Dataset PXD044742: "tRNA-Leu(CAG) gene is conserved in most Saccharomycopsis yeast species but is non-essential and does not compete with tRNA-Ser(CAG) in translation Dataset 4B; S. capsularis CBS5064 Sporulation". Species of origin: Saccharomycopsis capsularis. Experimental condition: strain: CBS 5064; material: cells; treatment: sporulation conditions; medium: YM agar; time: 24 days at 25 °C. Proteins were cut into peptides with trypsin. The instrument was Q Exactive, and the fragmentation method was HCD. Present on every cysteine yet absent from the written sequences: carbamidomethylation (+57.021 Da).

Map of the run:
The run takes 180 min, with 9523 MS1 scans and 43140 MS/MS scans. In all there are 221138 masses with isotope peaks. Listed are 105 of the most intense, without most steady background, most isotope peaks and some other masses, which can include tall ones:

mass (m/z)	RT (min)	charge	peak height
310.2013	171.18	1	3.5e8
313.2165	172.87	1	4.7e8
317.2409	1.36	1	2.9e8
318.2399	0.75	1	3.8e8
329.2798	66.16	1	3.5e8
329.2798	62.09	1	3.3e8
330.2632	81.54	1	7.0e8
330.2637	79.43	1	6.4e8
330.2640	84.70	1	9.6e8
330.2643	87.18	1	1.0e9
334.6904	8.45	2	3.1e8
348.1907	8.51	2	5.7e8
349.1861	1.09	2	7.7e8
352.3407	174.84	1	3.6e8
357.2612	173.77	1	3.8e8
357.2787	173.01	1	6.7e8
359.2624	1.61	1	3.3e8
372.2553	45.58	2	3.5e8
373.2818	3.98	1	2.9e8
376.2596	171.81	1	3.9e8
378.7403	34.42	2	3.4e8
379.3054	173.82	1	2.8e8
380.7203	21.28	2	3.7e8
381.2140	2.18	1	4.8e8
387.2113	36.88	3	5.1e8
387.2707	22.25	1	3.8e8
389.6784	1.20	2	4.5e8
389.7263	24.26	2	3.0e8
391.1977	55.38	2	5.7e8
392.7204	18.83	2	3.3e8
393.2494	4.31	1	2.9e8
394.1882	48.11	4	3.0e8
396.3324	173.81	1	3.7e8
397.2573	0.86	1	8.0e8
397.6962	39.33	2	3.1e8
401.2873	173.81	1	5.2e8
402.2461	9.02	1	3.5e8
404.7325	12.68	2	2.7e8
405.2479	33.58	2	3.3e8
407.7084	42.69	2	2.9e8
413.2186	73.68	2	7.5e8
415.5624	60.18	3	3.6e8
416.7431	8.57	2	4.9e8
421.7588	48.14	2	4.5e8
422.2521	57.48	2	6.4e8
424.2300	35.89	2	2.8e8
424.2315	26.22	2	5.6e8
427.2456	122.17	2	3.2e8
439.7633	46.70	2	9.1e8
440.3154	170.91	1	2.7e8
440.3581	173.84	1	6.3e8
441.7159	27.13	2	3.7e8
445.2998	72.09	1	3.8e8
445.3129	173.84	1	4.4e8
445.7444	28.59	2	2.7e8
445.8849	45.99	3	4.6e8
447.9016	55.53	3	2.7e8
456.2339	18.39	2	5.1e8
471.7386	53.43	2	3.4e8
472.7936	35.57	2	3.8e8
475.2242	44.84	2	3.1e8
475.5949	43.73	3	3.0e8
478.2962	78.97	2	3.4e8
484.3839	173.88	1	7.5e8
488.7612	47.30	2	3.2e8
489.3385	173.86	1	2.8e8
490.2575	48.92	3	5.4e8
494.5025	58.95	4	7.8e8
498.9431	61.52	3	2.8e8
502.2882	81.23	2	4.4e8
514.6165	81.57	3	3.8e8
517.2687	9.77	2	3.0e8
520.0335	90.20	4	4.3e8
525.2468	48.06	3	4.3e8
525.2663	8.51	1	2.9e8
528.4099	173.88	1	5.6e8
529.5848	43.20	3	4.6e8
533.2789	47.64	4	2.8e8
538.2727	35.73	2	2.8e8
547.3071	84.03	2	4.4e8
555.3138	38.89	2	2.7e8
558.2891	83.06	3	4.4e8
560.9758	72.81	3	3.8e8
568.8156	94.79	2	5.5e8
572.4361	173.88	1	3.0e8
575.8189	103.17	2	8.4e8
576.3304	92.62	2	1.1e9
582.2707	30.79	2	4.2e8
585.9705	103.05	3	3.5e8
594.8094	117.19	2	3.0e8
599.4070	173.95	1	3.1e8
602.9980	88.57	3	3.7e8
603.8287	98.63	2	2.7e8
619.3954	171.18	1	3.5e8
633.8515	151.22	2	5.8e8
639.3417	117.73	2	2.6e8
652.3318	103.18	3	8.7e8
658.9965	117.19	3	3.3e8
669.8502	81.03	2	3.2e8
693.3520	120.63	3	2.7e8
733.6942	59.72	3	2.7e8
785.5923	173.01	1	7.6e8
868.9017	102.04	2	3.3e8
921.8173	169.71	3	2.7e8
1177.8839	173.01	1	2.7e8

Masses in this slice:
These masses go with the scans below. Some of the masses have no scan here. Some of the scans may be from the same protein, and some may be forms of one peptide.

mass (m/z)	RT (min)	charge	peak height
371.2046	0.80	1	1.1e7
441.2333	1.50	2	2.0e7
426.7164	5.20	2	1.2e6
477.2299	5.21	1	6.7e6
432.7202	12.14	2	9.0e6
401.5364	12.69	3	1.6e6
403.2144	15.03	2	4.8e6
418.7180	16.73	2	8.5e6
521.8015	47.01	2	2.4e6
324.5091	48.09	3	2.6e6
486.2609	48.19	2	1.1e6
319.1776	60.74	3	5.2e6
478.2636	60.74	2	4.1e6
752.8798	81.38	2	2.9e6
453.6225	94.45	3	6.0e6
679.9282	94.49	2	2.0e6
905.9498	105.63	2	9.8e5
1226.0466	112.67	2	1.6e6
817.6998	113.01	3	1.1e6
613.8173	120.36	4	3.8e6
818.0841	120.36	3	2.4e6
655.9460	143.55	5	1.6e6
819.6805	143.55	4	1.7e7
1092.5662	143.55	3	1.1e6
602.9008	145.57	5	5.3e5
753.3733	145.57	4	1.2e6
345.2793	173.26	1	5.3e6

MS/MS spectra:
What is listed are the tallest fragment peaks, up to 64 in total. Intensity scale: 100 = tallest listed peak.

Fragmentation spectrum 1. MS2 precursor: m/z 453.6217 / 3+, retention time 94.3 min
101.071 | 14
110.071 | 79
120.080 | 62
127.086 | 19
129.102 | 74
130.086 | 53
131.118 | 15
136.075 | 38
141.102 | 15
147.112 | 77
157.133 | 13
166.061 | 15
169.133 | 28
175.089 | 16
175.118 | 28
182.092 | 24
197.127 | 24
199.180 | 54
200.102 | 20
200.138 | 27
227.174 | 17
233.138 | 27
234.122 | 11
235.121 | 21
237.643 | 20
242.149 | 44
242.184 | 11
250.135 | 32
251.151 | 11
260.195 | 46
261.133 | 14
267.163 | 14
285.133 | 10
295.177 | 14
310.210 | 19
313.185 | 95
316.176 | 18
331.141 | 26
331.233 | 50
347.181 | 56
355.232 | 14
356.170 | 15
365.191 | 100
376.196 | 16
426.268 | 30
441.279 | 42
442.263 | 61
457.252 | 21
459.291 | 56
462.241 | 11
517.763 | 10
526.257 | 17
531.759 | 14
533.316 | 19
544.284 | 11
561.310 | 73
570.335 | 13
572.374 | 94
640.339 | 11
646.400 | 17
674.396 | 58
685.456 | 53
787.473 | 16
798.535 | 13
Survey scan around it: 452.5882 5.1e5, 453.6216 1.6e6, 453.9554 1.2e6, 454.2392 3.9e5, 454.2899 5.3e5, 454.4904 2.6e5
Fragment assignments: 101.07 [imm. Q], 110.07 [imm. H], 129.10 [y1-H2O], 130.09 [y1-NH3], 147.11 [y1], 169.13 [internal PV-CO], 197.13 [internal PV], 199.18 [internal II-CO], 200.10 [internal QA], 200.14 [a2], 227.17 [internal II], 242.15 [internal IQ], 242.18 [y2-H2O], 251.15 [internal IH], 260.20 [y2], 310.21 [internal PVI], 313.19 [internal IQA], 331.23 [y3], 347.18 [b3-H2O], 355.23 [internal IIQ], 365.19 [b3], 426.27 [internal IIQA], 441.28 [y4-H2O], 442.26 [y4-NH3], 459.29 [y4], 462.24 [b4], 533.32 [a5], 544.28 [b5-NH3], 561.31 [b5], 572.37 [y5], 646.40 [a6], 674.40 [b6], 685.46 [y6], 787.47 [b7], 798.54 [y7]
Candidates, best first:
1. NIHPVIIIQALK: 99%

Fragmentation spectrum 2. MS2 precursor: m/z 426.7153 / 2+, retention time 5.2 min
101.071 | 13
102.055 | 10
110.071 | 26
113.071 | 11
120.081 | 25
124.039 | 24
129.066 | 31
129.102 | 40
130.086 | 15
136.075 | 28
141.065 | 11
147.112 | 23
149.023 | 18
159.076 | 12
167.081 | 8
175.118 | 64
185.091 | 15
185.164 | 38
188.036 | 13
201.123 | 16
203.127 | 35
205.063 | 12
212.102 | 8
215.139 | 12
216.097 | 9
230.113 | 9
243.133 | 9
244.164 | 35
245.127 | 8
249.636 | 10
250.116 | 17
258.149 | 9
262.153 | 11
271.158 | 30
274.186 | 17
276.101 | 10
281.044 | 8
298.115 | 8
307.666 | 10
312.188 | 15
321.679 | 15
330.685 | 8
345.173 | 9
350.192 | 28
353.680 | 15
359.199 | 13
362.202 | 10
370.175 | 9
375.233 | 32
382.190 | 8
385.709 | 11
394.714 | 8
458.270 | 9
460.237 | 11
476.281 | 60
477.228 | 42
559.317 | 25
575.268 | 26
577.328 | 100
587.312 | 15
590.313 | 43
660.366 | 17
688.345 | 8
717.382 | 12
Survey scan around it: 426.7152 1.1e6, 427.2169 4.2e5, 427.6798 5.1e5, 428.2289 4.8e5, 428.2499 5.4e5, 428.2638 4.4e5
Fragment assignments: 101.07 [a2], 129.07 [b2], 175.12 [y1], 212.10 [b3-CH4SO], 274.19 [y2], 276.10 [b3], 353.68 [y6-H2O++], 375.23 [y3], 382.19 [y7-H2O++], 394.71 [precursor-CH4SO++], 458.27 [y4-H2O], 476.28 [y4], 559.32 [y5-H2O], 577.33 [y5], 660.37 [y6-CH4SO], 717.38 [y7-CH4SO]
Candidates, best first:
1. AGM[Oxidation]TTTVR: 99%

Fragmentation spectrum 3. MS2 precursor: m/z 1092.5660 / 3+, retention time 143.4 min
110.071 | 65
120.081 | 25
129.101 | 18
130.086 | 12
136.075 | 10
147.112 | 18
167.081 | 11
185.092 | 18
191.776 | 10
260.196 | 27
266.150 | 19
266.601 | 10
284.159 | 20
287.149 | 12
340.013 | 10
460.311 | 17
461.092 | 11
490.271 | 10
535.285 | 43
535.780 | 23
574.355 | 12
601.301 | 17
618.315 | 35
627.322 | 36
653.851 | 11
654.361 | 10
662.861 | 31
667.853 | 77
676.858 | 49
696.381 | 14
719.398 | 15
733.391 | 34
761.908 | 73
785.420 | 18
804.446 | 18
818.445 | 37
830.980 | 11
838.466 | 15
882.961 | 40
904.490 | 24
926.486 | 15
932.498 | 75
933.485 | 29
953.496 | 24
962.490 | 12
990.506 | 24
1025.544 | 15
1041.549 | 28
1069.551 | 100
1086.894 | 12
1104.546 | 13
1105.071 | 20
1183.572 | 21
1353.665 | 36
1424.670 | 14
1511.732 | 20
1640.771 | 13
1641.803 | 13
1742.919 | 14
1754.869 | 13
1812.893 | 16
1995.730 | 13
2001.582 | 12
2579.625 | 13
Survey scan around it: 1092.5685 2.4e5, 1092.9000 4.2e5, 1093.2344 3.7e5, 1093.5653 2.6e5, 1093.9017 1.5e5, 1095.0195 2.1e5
Fragment assignments: 110.07 [imm. H], 120.08 [imm. F], 129.10 [y1-H2O], 130.09 [y1-NH3], 136.08 [imm. Y], 147.11 [y1], 167.08 [internal PS-H2O], 185.09 [internal PS], 260.20 [y2], 266.15 [internal PSV-H2O], 284.16 [internal PSV], 287.15 [b2-NH3], 460.31 [y4], 535.29 [b9++], 574.36 [y5], 601.30 [b5], 618.32 [b11-H2O++], 627.32 [b11++], 667.85 [b12-H2O++], 676.86 [b12++], 719.40 [y6-H2O], 733.39 [b13++], 761.91 [b14++], 785.42 [b7], 818.45 [b15++], 838.47 [y7], 882.96 [b16++], 926.49 [b17++], 932.50 [b8], 953.50 [b18-NH3++], 962.49 [y18++], 990.51 [b19++], 1069.55 [b9], 1086.89 [precursor-NH3+++], 1183.57 [y10], 1353.67 [y12], 1511.73 [y14], 1640.77 [y15]
Candidates, best first:
1. FRAPEALFHPSVLGLESAGIDETTYNSILK: 99%

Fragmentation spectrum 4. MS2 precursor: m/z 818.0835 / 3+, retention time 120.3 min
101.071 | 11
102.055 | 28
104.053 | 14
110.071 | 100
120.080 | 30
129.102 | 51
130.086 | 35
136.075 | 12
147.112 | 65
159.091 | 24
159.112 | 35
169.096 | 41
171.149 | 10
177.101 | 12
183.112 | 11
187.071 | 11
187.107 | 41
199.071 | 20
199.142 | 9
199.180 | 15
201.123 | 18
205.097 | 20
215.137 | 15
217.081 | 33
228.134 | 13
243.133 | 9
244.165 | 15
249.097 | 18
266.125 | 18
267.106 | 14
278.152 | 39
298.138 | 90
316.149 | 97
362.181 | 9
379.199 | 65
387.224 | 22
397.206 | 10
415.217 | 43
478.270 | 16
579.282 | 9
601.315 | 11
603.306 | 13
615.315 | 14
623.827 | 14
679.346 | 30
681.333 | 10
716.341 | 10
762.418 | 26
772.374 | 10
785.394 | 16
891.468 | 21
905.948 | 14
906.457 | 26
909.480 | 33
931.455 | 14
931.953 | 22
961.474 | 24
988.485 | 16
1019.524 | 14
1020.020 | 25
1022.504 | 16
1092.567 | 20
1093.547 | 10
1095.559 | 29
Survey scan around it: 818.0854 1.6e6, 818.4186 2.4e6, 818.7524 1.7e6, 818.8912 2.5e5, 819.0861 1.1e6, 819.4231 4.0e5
Fragment assignments: 101.07 [imm. Q], 102.06 [imm. E], 104.05 [imm. M], 110.07 [imm. H], 120.08 [imm. F], 129.10 [y1-H2O], 130.09 [y1-NH3], 147.11 [y1], 159.09 [imm. W], 159.11 [a2], 169.10 [b2-H2O], 171.15 [internal VV-CO], 177.10 [internal FG-CO], 183.11 [internal VT-H2O], 187.11 [b2], 199.07 [internal SE-H2O], 199.14 [internal VV], 201.12 [internal VT], 205.10 [internal FG], 215.14 [internal EL-CO], 217.08 [internal SE], 228.13 [internal VQ], 243.13 [internal EL], 249.10 [internal HE-H2O], 266.13 [internal QH], 267.11 [internal HE], 278.15 [y2], 298.14 [b3-H2O], 316.15 [b3], 379.20 [y3], 387.22 [a4], 397.21 [b4-H2O], 415.22 [b4], 478.27 [y4], 603.31 [y10-H2O++], 615.32 [b11++], 679.35 [b12++], 762.42 [y7], 772.37 [b13++], 891.47 [y8-H2O], 905.95 [y15++], 906.46 [y15++ isotope], 909.48 [y8], 931.46 [b16++], 931.95 [b16++ isotope], 961.47 [y16-NH3++], 1019.52 [y17++], 1020.02 [y17++ isotope], 1092.57 [b10], 1095.56 [y9]
Candidates, best first:
1. VSEVVQHELAHQWFGNLVTMK: 99%

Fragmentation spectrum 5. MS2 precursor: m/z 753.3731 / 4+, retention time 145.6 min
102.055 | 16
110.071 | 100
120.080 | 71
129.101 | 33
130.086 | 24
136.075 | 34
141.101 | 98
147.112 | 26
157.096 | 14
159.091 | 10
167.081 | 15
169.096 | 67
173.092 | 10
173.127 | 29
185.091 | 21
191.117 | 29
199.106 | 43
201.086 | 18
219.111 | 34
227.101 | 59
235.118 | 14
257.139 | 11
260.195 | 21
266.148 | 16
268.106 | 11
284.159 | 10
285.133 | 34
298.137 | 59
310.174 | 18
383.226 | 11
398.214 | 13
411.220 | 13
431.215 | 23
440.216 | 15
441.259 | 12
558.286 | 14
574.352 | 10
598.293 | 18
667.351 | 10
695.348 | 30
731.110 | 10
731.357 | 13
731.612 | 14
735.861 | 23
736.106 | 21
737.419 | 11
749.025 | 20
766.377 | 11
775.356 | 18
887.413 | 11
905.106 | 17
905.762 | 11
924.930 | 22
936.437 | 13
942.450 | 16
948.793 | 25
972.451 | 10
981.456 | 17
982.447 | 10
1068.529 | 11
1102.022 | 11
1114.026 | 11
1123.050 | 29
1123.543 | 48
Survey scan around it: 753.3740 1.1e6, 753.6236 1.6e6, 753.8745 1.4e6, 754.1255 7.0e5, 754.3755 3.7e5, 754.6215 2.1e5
Fragment assignments: 102.06 [imm. E], 110.07 [imm. H], 120.08 [imm. F], 129.10 [y1-H2O], 130.09 [y1-NH3], 136.08 [imm. Y], 141.10 [a2], 147.11 [y1], 157.10 [internal PS-CO], 167.08 [internal PS-H2O], 169.10 [b2], 173.09 [internal EA-CO], 185.09 [internal PS], 199.11 [internal PE-CO], 201.09 [internal EA], 227.10 [internal PE], 235.12 [internal HP], 257.14 [internal FH-CO], 260.20 [y2], 266.15 [internal PSV-H2O], 284.16 [internal PSV], 285.13 [internal FH], 298.14 [b3], 398.21 [internal LFH], 411.22 [y7-NH3++], 558.29 [internal PEALF], 574.35 [y5], 695.35 [internal PEALFH], 737.42 [y6], 766.38 [b7], 775.36 [y14++], 887.41 [y16-H2O++], 905.11 [y25+++], 924.93 [y17++], 972.45 [y18-H2O++], 981.46 [y18++], 1114.03 [y21-H2O++], 1123.05 [y21++], 1123.54 [y21++ isotope]
Candidates, best first:
1. APEALFHPSVLGLESAGIDETTYNSILK with a calcium ion in place of two protons (+37.947 Da) (unlocalised): 40%

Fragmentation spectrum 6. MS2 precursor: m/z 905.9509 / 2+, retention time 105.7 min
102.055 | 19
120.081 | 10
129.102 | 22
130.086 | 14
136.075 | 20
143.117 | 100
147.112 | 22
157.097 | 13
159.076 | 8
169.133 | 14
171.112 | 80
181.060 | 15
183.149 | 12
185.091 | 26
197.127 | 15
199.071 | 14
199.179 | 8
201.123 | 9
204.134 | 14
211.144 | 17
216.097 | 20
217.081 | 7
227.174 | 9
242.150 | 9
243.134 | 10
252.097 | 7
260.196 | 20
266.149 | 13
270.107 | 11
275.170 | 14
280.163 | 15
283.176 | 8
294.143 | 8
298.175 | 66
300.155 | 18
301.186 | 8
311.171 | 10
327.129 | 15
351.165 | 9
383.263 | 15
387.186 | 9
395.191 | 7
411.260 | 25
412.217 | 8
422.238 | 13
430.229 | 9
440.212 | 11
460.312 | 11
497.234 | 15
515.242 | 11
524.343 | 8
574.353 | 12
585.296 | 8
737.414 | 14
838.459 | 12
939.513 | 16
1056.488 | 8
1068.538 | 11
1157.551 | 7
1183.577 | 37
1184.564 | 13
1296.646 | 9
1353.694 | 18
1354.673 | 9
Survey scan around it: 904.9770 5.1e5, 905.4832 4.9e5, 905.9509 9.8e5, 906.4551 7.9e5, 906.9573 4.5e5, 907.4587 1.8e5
Relative to scan 3, this peptide measures about 1464.79 Da lighter. The peaks in common include scan 3's y1, y2, y4, y5, y7, y10 and y12.
Fragment assignments: 102.06 [imm. E], 129.10 [y1-H2O], 130.09 [y1-NH3], 136.08 [imm. Y], 143.12 [a2], 147.11 [y1], 159.08 [internal SA], 171.11 [b2], 199.07 [internal ES-H2O], 199.18 [internal IL-CO], 201.12 [internal SI], 216.10 [internal SAG], 217.08 [internal ES], 227.17 [internal IL], 242.15 [internal AGI], 243.13 [internal LE], 260.20 [y2], 300.16 [b3], 387.19 [b4], 440.21 [b5-H2O], 460.31 [y4], 497.23 [b6-H2O], 515.24 [b6], 574.35 [y5], 737.41 [y6], 838.46 [y7], 939.51 [y8], 1056.49 [b11-H2O], 1068.54 [y9], 1183.58 [y10], 1296.65 [y11], 1353.69 [y12]
Candidates, best first:
1. GLESAGIDETTYNSILK: 99%

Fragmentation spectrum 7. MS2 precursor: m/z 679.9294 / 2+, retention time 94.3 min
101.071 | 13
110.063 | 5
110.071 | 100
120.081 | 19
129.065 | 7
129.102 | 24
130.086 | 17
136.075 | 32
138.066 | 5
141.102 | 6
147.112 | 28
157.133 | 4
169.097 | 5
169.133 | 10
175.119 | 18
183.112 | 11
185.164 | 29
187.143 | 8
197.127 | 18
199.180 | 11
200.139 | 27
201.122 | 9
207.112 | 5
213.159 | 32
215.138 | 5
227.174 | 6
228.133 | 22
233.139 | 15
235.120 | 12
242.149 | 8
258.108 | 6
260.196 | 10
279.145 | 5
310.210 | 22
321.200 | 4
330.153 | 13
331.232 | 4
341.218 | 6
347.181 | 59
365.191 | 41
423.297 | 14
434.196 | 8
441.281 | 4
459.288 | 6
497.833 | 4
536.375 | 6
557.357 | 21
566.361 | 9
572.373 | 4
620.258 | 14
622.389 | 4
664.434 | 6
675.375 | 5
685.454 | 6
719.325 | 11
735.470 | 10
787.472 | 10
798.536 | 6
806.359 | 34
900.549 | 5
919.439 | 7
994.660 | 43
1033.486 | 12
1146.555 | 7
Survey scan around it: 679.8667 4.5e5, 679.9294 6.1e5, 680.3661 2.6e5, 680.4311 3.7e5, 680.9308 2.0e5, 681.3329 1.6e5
The same neutral mass as scan 1, at another charge and at about the same time. Shared peaks include scan 1's b7, y1, y2, y3, y4, y5, y6 and y7.
Fragment assignments: 101.07 [imm. Q], 110.07 [imm. H], 129.10 [y1-H2O], 130.09 [y1-NH3], 147.11 [y1], 169.13 [internal PV-CO], 185.16 [internal VI-CO], 197.13 [internal PV], 199.18 [internal II-CO], 200.14 [a2], 213.16 [internal VI], 227.17 [internal II], 228.13 [b2], 235.12 [internal HP], 242.15 [internal IQ], 260.20 [y2], 310.21 [internal PVI], 331.23 [y3], 347.18 [b3-H2O], 365.19 [b3], 423.30 [internal PVII], 441.28 [y4-H2O], 459.29 [y4], 497.83 [y9++], 536.38 [internal PVIII], 566.36 [y10++], 572.37 [y5], 664.43 [internal PVIIIQ], 685.45 [y6], 787.47 [b7], 798.54 [y7], 900.55 [b8], 994.66 [y9]
Candidates, best first:
1. NIHPVIIIQALK: 99%

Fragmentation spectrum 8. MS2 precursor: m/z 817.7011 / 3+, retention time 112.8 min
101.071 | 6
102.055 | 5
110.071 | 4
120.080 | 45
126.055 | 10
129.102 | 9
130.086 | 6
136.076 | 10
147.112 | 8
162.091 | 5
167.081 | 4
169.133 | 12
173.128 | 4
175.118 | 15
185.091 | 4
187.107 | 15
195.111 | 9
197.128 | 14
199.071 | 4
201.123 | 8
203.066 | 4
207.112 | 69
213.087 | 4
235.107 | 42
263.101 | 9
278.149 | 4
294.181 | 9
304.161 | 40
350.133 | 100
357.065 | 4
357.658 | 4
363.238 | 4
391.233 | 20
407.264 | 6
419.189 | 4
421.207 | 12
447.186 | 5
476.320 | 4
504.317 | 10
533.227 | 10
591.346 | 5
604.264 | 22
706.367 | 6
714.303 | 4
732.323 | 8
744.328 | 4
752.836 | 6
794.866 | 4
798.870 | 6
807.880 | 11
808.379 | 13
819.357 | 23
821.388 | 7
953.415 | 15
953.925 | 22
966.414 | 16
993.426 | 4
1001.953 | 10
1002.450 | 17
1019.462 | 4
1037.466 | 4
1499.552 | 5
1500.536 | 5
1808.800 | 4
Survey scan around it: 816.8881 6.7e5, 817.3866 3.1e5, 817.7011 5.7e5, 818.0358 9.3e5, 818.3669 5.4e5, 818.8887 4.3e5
Fragment assignments: 101.07 [imm. Q], 102.06 [imm. E], 120.08 [imm. F], 136.08 [imm. Y], 175.12 [y1], 294.18 [internal PPV], 304.16 [y2], 350.13 [internal SDF], 357.66 [y6-H2O++], 391.23 [internal PPPV], 407.26 [internal PPVI], 419.19 [y3], 504.32 [internal PPPVI], 533.23 [y4], 604.26 [y5], 714.30 [y6-H2O], 732.32 [y6], 819.36 [y7], 966.41 [y8]
Candidates, best first:
1. SYDIPPPVIADDSDFSQANDER: 90%

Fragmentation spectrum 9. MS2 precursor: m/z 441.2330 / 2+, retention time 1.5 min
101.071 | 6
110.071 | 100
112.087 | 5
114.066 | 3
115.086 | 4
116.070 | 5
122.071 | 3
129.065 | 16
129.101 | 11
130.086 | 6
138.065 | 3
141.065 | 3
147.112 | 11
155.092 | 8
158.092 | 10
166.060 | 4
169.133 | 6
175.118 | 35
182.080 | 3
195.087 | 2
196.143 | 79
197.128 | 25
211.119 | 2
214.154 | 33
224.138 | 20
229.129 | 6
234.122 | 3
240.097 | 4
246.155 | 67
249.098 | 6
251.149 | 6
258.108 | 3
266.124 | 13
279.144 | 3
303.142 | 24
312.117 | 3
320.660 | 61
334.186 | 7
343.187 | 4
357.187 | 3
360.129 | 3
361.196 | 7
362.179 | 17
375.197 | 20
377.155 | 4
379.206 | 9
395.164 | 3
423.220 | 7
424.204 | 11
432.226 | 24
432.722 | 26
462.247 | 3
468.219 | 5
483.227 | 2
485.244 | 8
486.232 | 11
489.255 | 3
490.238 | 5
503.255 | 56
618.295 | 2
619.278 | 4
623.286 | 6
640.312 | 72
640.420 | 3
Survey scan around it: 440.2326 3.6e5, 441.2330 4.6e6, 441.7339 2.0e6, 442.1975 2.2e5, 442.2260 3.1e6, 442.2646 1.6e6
Fragment assignments: 101.07 [a1], 110.07 [imm. H], 112.09 [imm. R-NH3], 158.09 [y1-NH3], 175.12 [y1], 214.15 [a2], 224.14 [b2-H2O], 229.13 [y2-NH3], 240.10 [internal QE-H2O], 246.16 [y2], 251.15 [internal IH], 258.11 [internal QE], 266.12 [internal HQ], 320.66 [y5++], 357.19 [y3-H2O], 361.20 [b3-H2O], 362.18 [b3-NH3], 375.20 [y3], 377.16 [internal HQE-H2O], 379.21 [b3], 395.16 [internal HQE], 432.23 [precursor-H2O++], 432.72 [precursor-NH3++], 485.24 [y4-H2O], 486.23 [y4-NH3], 489.26 [b4-H2O], 490.24 [b4-NH3], 503.26 [y4], 618.30 [b5-H2O], 619.28 [b5-NH3], 623.29 [y5-NH3], 640.31 [y5]
Candidates, best first:
1. QIHQEAR: 99%

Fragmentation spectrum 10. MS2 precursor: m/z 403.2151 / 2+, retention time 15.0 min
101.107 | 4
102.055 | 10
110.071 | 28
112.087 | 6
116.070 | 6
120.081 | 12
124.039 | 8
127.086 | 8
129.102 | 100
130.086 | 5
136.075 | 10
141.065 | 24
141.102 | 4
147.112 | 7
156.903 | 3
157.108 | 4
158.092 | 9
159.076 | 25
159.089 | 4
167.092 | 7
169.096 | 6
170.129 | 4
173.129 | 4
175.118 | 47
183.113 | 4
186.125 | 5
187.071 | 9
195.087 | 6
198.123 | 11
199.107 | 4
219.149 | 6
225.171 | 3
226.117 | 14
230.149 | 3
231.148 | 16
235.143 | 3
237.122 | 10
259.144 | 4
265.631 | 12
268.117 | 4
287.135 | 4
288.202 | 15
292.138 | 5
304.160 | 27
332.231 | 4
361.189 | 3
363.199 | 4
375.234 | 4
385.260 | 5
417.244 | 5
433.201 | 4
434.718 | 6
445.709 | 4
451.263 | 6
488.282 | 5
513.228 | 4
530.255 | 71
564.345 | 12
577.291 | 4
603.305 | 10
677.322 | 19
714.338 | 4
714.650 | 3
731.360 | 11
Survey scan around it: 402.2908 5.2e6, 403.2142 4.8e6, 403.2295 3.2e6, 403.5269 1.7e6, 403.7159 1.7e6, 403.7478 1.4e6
Fragment assignments: -
Candidates, best first: no peptide assigned

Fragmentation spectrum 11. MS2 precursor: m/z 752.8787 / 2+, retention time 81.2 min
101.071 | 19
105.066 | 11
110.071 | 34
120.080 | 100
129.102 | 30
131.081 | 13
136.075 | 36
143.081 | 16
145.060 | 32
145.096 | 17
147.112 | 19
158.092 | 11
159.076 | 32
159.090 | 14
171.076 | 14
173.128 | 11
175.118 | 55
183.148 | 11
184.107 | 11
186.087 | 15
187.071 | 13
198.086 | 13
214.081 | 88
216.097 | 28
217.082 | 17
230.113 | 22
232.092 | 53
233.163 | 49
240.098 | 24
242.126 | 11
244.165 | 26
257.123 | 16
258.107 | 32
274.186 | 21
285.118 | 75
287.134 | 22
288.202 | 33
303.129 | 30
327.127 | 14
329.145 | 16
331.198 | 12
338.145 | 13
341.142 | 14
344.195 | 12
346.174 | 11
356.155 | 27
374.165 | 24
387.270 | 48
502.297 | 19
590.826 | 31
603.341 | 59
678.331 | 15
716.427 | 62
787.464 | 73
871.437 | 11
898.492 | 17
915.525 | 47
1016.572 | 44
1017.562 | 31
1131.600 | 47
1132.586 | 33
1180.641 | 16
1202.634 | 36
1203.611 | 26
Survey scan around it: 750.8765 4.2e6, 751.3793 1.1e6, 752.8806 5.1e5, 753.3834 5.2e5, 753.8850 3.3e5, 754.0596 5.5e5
Fragment assignments: 101.07 [imm. Q], 131.08 [internal SA-CO], 143.08 [internal AA], 145.06 [b2], 158.09 [y1-NH3], 159.08 [internal SA], 175.12 [y1], 187.07 [internal AD], 198.09 [internal GSA-H2O], 214.08 [b3-H2O], 216.10 [internal GSA], 217.08 [internal DT], 230.11 [internal TQ], 232.09 [b3], 258.11 [internal AAD], 274.19 [y2], 285.12 [b4-H2O], 287.13 [internal GSAA], 303.13 [b4], 356.16 [b5-H2O], 374.17 [b5], 387.27 [y3], 502.30 [y4], 603.34 [y5], 716.43 [y6], 787.46 [y7], 898.49 [y8-NH3], 915.53 [y8], 1016.57 [y9], 1131.60 [y10], 1202.63 [y11]
Candidates, best first:
1. SGSAADTQAITDIVR: 99%

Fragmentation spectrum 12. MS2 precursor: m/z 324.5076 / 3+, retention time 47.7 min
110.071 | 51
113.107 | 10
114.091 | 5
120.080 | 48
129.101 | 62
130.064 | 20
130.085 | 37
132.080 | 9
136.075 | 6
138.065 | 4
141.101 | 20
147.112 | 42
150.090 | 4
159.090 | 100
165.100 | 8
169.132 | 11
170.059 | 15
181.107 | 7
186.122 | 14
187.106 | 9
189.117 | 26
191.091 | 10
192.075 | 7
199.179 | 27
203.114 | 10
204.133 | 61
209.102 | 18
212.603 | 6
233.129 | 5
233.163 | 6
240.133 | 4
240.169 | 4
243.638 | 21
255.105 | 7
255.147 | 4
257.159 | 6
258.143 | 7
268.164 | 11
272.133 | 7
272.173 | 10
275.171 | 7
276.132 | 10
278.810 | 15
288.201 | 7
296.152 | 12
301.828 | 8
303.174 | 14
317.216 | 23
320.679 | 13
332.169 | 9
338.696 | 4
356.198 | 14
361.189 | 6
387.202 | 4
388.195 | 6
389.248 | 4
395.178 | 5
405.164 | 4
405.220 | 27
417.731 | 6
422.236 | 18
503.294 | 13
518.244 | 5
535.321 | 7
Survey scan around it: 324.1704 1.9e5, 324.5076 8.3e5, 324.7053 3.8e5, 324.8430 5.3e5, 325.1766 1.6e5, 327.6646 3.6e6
Fragment assignments: 110.07 [imm. H], 129.10 [y1-H2O], 130.09 [y1-NH3], 147.11 [y1], 159.09 [imm. W], 181.11 [internal AH-CO], 186.12 [y2-H2O], 187.11 [y2-NH3], 204.13 [y2], 209.10 [internal AH], 233.13 [a2], 243.64 [y4-NH3++], 268.16 [b3-CH4SO], 303.17 [precursor-CH4SO+++], 317.22 [y3], 320.68 [y5++], 356.20 [y6++], 395.18 [internal AHW], 405.22 [b4-CH4SO], 503.29 [y4]
Candidates, best first:
1. M[Oxidation]IAHWLGK: 99%

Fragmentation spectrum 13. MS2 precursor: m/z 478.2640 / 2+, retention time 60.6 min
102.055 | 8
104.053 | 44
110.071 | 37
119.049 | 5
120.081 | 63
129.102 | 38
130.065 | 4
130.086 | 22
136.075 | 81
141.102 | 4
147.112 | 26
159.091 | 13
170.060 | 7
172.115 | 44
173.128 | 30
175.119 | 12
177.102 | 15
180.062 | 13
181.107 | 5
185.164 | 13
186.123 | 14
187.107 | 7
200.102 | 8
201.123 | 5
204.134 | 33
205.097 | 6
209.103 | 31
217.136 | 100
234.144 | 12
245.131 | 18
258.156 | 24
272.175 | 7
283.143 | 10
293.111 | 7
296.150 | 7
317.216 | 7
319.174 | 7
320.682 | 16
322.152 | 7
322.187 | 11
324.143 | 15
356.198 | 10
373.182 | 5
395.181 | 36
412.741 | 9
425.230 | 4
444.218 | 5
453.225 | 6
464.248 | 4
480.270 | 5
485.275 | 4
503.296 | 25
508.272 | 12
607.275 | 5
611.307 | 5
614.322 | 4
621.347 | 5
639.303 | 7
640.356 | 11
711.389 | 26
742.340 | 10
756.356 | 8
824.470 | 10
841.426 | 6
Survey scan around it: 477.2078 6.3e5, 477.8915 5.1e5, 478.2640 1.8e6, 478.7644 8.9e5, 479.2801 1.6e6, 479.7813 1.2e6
Relative to scan 12, this peptide measures about 15.99 Da lighter. The peaks in common include that scan's y1, y2, y3, y4, y5++ and y6++.
Fragment assignments: 104.05 [imm. M], 110.07 [imm. H], 129.10 [y1-H2O], 130.09 [y1-NH3], 147.11 [y1], 159.09 [imm. W], 181.11 [internal AH-CO], 186.12 [y2-H2O], 187.11 [y2-NH3], 204.13 [y2], 209.10 [internal AH], 217.14 [a2], 245.13 [b2], 296.15 [internal HW-CO], 317.22 [y3], 320.68 [y5++], 322.19 [internal IAH], 324.14 [internal HW], 356.20 [y6++], 395.18 [internal AHW], 412.74 [y7++], 425.23 [a4], 453.23 [b4], 503.30 [y4], 611.31 [a5], 639.30 [b5], 640.36 [y5], 711.39 [y6], 824.47 [y7]
Candidates, best first:
1. MIAHWLGK: 99%

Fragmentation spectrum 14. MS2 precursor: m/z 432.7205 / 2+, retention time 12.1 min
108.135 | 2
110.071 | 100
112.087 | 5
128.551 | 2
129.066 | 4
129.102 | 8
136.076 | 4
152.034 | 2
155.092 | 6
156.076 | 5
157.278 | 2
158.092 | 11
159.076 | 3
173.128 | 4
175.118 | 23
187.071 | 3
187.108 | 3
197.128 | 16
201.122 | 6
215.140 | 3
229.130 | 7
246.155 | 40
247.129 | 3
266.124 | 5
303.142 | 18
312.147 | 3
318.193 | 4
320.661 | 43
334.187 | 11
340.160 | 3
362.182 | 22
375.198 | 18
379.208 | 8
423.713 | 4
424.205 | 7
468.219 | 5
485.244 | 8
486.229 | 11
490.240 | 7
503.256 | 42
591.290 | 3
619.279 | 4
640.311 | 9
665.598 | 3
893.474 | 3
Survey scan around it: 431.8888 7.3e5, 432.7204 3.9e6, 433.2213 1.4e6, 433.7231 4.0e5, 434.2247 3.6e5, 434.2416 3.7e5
Relative to scan 9, the neutral mass is about 17.02 Da lighter. Shared peaks include scan 9's y1, y2, y3, y4, y5 and y5++. Shifted by that mass: scan 9's b3 to 362.18.
Fragment assignments: 110.07 [imm. H], 112.09 [imm. R-NH3], 158.09 [y1-NH3], 175.12 [y1], 197.13 [a2], 229.13 [y2-NH3], 246.16 [y2], 266.12 [internal HQ], 312.15 [y5-NH3++], 320.66 [y5++], 334.19 [a3], 362.18 [b3], 375.20 [y3], 379.21 [internal IHQ], 423.71 [precursor-H2O++], 424.21 [precursor-NH3++], 485.24 [y4-H2O], 486.23 [y4-NH3], 490.24 [b4], 503.26 [y4], 591.29 [a5], 619.28 [b5], 640.31 [y5]
Candidates, best first:
1. [Gln->pyro-Glu]-QIHQEAR: 99%

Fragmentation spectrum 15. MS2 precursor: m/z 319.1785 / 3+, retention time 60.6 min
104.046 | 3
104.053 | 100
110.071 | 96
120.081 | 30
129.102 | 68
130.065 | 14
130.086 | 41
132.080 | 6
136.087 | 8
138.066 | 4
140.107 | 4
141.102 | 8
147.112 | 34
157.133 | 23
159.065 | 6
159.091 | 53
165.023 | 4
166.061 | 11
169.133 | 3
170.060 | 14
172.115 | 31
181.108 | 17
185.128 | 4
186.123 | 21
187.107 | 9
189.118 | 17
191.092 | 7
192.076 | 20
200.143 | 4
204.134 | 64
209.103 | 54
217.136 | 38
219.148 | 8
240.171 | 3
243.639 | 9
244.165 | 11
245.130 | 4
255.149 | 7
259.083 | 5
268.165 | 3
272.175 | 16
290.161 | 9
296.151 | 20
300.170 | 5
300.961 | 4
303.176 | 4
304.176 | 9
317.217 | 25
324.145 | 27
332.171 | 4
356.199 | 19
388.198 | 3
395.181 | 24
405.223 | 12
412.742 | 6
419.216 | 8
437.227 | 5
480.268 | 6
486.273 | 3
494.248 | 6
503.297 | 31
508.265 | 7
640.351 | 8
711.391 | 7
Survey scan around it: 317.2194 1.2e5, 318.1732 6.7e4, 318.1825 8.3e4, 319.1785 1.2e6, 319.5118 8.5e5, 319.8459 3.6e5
The same neutral mass as scan 13, in a different charge state and at about the same time. The peaks in common include scan 13's y1, y2, y3, y4, y5, y6, y6++ and y7++.
Fragment assignments: 104.05 [imm. M], 110.07 [imm. H], 129.10 [y1-H2O], 130.09 [y1-NH3], 147.11 [y1], 157.13 [internal IA-CO], 159.09 [imm. W], 181.11 [internal AH-CO], 185.13 [internal IA], 186.12 [y2-H2O], 187.11 [y2-NH3], 204.13 [y2], 209.10 [internal AH], 217.14 [a2], 243.64 [y4-NH3++], 245.13 [b2], 272.18 [internal WL-CO], 296.15 [internal HW-CO], 300.17 [internal WL], 317.22 [y3], 324.15 [internal HW], 356.20 [y6++], 395.18 [internal AHW], 412.74 [y7++], 437.23 [internal HWL], 486.27 [y4-NH3], 494.25 [internal HWLG], 503.30 [y4], 508.27 [internal IAHW], 640.35 [y5], 711.39 [y6]
Candidates, best first:
1. MIAHWLGK: 99%

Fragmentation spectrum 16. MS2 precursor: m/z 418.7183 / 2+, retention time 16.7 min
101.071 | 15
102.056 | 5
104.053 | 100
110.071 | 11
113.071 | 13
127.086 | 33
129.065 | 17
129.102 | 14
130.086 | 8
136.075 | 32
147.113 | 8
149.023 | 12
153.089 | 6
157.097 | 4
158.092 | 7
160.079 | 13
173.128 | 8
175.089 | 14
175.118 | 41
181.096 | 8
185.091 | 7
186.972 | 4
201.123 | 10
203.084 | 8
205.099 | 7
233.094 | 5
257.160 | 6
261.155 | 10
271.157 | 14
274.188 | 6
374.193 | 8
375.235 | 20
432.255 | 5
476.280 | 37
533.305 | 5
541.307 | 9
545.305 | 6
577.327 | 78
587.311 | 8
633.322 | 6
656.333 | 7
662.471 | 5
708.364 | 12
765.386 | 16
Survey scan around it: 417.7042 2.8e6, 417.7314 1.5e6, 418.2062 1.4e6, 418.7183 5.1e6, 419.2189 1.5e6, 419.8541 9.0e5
Relative to scan 2, this peptide measures about 15.99 Da lighter. Recurring here: scan 2's b2, y1, y2, y3, y4 and y5.
Fragment assignments: 101.07 [a2], 104.05 [imm. M], 129.07 [b2], 158.09 [y1-NH3], 173.13 [internal TV-CO], 175.12 [y1], 201.12 [internal TV], 205.10 [internal MT-CO], 233.09 [internal MT], 257.16 [y2-NH3], 274.19 [y2], 374.19 [y7-H2O++], 375.24 [y3], 476.28 [y4], 577.33 [y5], 708.36 [y6], 765.39 [y7]
Candidates, best first:
1. AGMTTTVR: 99%

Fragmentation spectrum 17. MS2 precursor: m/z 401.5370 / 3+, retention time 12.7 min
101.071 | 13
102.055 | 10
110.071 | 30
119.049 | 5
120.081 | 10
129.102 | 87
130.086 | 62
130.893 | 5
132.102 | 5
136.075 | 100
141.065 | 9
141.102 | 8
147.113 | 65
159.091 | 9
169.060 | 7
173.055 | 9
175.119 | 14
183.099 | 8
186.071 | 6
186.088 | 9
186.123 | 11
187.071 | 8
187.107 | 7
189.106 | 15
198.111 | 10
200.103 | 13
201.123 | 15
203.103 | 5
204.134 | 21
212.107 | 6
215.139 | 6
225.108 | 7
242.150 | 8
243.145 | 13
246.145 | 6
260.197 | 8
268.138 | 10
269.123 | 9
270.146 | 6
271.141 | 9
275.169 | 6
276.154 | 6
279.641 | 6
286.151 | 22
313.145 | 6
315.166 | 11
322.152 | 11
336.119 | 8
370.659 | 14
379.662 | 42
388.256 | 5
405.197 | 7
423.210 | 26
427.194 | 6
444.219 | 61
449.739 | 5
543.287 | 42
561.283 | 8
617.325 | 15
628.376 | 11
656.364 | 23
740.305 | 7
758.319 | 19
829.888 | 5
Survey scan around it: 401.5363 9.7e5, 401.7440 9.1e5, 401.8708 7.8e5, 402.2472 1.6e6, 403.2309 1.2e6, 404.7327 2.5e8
Fragment assignments: 101.07 [imm. Q], 102.06 [a1], 110.07 [imm. H], 129.10 [y1-H2O], 130.09 [y1-NH3], 136.08 [imm. Y], 147.11 [y1], 173.06 [internal GD], 186.09 [internal QG], 186.12 [y2-H2O], 187.11 [y2-NH3], 203.10 [b3-H2O++], 204.13 [y2], 212.11 [b3++], 242.15 [internal LQ], 268.14 [b2-H2O], 269.12 [b2-NH3], 286.15 [b2], 313.15 [b5-H2O++], 315.17 [y3-NH3], 322.15 [b5++], 336.12 [internal YGD], 370.66 [b6-H2O++], 379.66 [b6++], 405.20 [b3-H2O], 423.21 [b3], 617.33 [y6], 740.31 [b6-H2O], 758.32 [b6]
Candidates, best first:
1. ERHYGDLQGK: 99%

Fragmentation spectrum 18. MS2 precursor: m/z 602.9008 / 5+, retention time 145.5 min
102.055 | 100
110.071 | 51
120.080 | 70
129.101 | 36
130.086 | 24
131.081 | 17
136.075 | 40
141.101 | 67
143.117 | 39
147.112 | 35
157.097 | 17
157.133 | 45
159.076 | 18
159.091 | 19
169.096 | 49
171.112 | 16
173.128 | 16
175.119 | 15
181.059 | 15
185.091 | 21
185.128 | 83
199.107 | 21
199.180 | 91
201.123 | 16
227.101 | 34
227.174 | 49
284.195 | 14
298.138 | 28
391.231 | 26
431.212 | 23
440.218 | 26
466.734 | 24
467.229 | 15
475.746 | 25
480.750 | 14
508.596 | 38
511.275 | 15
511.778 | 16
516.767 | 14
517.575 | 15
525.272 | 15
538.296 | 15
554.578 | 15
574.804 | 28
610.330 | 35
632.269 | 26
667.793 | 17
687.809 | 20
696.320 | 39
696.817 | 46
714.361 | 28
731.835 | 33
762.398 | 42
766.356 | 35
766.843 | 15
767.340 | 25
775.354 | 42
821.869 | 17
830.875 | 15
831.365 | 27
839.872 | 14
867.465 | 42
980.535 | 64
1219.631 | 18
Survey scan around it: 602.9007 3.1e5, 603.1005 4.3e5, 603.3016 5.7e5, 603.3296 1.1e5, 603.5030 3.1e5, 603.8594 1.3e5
Fragment assignments: 102.06 [imm. E], 110.07 [imm. H], 120.08 [imm. F], 129.10 [y1-H2O], 130.09 [y1-NH3], 136.08 [imm. Y], 141.10 [a2], 147.11 [y1], 169.10 [b2], 284.20 [internal LGL], 298.14 [b3], 466.73 [b9-H2O++], 475.75 [b9++], 525.27 [b10++], 610.33 [b12++], 687.81 [y12-NH3++], 696.32 [y12++], 696.82 [y12++ isotope], 731.84 [y13++], 766.36 [y14-H2O++], 766.84 [y14-NH3++], 767.34 [y14-NH3++ isotope], 775.35 [y14++], 830.88 [y15-H2O++], 831.37 [y15-NH3++], 839.87 [y15++], 1219.63 [b12]
Candidates, best first:
1. APEALFHPSVLGLESAGIDETTYNSILK, carrying a potassium ion in place of a proton (+37.956 Da) at an undetermined site: 40%

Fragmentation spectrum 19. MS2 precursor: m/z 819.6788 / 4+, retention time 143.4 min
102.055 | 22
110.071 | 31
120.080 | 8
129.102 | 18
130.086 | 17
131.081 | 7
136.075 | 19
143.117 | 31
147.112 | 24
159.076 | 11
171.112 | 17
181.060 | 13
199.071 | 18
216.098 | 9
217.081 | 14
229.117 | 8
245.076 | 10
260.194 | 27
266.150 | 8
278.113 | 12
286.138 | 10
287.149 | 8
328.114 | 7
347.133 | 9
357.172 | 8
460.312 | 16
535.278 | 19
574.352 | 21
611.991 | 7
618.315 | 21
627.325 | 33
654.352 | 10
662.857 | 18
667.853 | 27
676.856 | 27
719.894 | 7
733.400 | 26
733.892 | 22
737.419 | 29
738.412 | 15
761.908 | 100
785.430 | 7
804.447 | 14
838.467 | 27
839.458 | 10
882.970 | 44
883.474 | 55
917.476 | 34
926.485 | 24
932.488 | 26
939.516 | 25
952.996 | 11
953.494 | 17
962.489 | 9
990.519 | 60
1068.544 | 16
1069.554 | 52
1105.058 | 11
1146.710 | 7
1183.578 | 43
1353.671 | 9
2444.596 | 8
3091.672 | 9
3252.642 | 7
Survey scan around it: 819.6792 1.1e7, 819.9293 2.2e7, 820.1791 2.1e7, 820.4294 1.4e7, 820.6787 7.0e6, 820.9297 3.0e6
The same neutral mass as scan 3, in a different charge state and at about the same time. Shared peaks include that scan's y1, y2, y4, y5, y7, y10, y12 and y18++.
Fragment assignments: 102.06 [imm. E], 110.07 [imm. H], 120.08 [imm. F], 129.10 [y1-H2O], 130.09 [y1-NH3], 131.08 [internal SA-CO], 136.08 [imm. Y], 143.12 [internal LG-CO], 147.11 [y1], 159.08 [internal SA], 171.11 [internal LG], 199.07 [internal ES-H2O], 216.10 [internal SAG], 217.08 [internal ES], 229.12 [internal ID], 245.08 [internal DE], 260.19 [y2], 278.11 [internal YN], 286.14 [internal GID], 287.15 [b2-NH3], 460.31 [y4], 535.28 [b9++], 574.35 [y5], 618.32 [b11-H2O++], 627.33 [b11++], 667.85 [b12-H2O++], 676.86 [b12++], 733.40 [b13++], 737.42 [y6], 761.91 [b14++], 785.43 [b7], 838.47 [y7], 882.97 [b16++], 883.47 [b16++ isotope], 917.48 [b17-H2O++], 926.49 [b17++], 932.49 [b8], 939.52 [y8], 953.00 [b18-H2O++], 953.49 [b18-NH3++], 962.49 [y18++], 990.52 [b19++], 1068.54 [y9], 1069.55 [b9], 1183.58 [y10], 1353.67 [y12]
Candidates, best first:
1. FRAPEALFHPSVLGLESAGIDETTYNSILK: 99%

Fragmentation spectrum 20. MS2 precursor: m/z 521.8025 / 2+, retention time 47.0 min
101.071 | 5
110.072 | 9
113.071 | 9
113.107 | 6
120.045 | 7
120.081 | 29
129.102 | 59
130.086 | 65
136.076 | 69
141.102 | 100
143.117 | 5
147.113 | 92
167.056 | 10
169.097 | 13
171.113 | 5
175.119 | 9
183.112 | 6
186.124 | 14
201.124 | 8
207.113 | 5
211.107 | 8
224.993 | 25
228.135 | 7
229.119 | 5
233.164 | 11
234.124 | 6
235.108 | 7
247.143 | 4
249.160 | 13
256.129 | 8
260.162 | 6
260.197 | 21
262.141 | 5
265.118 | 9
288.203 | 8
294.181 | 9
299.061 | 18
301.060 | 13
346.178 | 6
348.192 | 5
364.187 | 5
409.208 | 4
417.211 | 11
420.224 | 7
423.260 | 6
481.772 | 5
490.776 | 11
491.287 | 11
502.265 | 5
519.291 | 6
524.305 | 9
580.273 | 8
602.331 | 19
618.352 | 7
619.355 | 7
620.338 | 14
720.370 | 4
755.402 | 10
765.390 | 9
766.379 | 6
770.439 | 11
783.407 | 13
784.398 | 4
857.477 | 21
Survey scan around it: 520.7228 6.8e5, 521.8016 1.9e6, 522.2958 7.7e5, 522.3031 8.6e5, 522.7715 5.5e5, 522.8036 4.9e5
Fragment assignments: 101.07 [imm. Q], 129.10 [y1-H2O], 130.09 [y1-NH3], 136.08 [imm. Y], 147.11 [y1], 260.20 [y2], 423.26 [y3], 502.27 [b4-NH3], 519.29 [b4], 524.31 [y4], 602.33 [b5-H2O], 620.34 [b5], 765.39 [b6-H2O], 766.38 [b6-NH3], 783.41 [b6]
Candidates, best first:
1. KVYQTYLK: 65%

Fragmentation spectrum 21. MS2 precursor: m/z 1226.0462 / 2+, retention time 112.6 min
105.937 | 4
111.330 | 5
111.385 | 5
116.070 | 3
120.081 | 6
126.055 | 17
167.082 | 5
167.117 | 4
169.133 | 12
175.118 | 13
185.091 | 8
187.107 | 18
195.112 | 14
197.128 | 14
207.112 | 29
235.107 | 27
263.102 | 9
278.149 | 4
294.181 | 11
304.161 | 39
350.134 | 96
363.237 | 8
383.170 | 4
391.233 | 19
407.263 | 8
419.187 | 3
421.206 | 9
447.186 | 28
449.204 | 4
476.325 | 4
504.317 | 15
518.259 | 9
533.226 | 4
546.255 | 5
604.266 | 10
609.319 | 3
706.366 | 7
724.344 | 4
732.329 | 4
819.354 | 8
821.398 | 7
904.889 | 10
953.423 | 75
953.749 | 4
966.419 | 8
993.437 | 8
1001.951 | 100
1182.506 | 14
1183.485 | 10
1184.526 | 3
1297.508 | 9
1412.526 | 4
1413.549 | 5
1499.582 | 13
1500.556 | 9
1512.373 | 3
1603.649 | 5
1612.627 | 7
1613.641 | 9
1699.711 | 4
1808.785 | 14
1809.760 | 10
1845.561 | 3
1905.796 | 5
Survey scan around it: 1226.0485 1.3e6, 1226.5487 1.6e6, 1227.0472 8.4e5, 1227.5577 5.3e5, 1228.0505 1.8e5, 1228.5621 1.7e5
Same neutral mass as scan 8, at another charge and at about the same time. Shared peaks include scan 8's y1, y2, y3, y4, y5, y6, y7 and y8.
Fragment assignments: 120.08 [imm. F], 175.12 [y1], 304.16 [y2], 419.19 [y3], 533.23 [y4], 604.27 [y5], 732.33 [y6], 819.35 [y7], 966.42 [y8]
Candidates, best first:
1. SYDIPPPVIADDSDFSQANDER: 90%

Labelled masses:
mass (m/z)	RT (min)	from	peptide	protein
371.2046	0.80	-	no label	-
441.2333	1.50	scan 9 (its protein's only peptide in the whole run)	QIHQEAR	RRM domain-containing protein (A0AAV5QIS2) (rests on one peptide)
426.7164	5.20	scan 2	AGM[Oxidation]TTTVR	Large ribosomal subunit protein uL3 (A0AAV5QS49)
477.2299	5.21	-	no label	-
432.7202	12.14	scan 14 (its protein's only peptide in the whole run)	[Gln->pyro-Glu]-QIHQEAR	RRM domain-containing protein (A0AAV5QIS2) (rests on one peptide)
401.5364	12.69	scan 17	ERHYGDLQGK	phosphoglycerate mutase (2,3-diphosphoglycerate-dependent) (A0AAV5QM16)
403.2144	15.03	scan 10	no label	-
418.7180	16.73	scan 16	AGMTTTVR	Large ribosomal subunit protein uL3 (A0AAV5QS49)
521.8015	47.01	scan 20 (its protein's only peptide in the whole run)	KVYQTYLK (uncertain)	rDNA-binding RNA polymerase I transcriptional factor (A0AAV5QQY7), if the peptide is right (rests on one peptide)
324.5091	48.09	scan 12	M[Oxidation]IAHWLGK	Aminopeptidase (A0AAV5QRS4)
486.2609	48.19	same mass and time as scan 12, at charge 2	M[Oxidation]IAHWLGK	Aminopeptidase (A0AAV5QRS4)
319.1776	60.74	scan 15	MIAHWLGK	Aminopeptidase (A0AAV5QRS4)
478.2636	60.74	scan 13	MIAHWLGK	Aminopeptidase (A0AAV5QRS4)
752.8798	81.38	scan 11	SGSAADTQAITDIVR	proteasome endopeptidase complex (A0AAV5QHI2)
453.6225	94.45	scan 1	NIHPVIIIQALK	T-complex protein 1 subunit gamma (A0AAV5QTI2)
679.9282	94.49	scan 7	NIHPVIIIQALK	T-complex protein 1 subunit gamma (A0AAV5QTI2)
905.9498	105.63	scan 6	GLESAGIDETTYNSILK	act1
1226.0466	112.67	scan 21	SYDIPPPVIADDSDFSQANDER	phosphoglycerate mutase (2,3-diphosphoglycerate-dependent) (A0AAV5QM16)
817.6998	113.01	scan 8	SYDIPPPVIADDSDFSQANDER	phosphoglycerate mutase (2,3-diphosphoglycerate-dependent) (A0AAV5QM16)
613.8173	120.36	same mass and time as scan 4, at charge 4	VSEVVQHELAHQWFGNLVTMK	Aminopeptidase (A0AAV5QRS4)
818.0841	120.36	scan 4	VSEVVQHELAHQWFGNLVTMK	Aminopeptidase (A0AAV5QRS4)
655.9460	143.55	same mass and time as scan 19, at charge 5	FRAPEALFHPSVLGLESAGIDETTYNSILK	act1
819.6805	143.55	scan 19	FRAPEALFHPSVLGLESAGIDETTYNSILK	act1
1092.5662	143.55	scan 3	FRAPEALFHPSVLGLESAGIDETTYNSILK	act1
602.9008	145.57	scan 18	APEALFHPSVLGLESAGIDETTYNSILK + a potassium ion in place of a proton (+37.956 Da) (site open) (only a guess)	act1, if the peptide is right
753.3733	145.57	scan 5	APEALFHPSVLGLESAGIDETTYNSILK plus a calcium ion in place of two protons (+37.947 Da), site not determined (only a guess)	act1, if the peptide is right
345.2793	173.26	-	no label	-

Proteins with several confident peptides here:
- Scans 3, 6 and 19: 2 peptides of Actin (act1, Q9P3W8, Saccharomycopsis capsularis). These scans cover residues 223-252 of its 326 residues. Scans 5 and 18 may belong here too.
- Scans 4, 12, 13 and 15: 2 peptides of Aminopeptidase (DASC09_049120, A0AAV5QRS4, Saccharomycopsis crataegensis). These scans cover residues 414-434 and 515-522 of its 982 residues.
- Scans 8, 17 and 21: 2 peptides of phosphoglycerate mutase (2,3-diphosphoglycerate-dependent) (DASC09_027150, A0AAV5QM16, Saccharomycopsis crataegensis). These scans cover residues 88-97 and 117-138 of its 249 residues.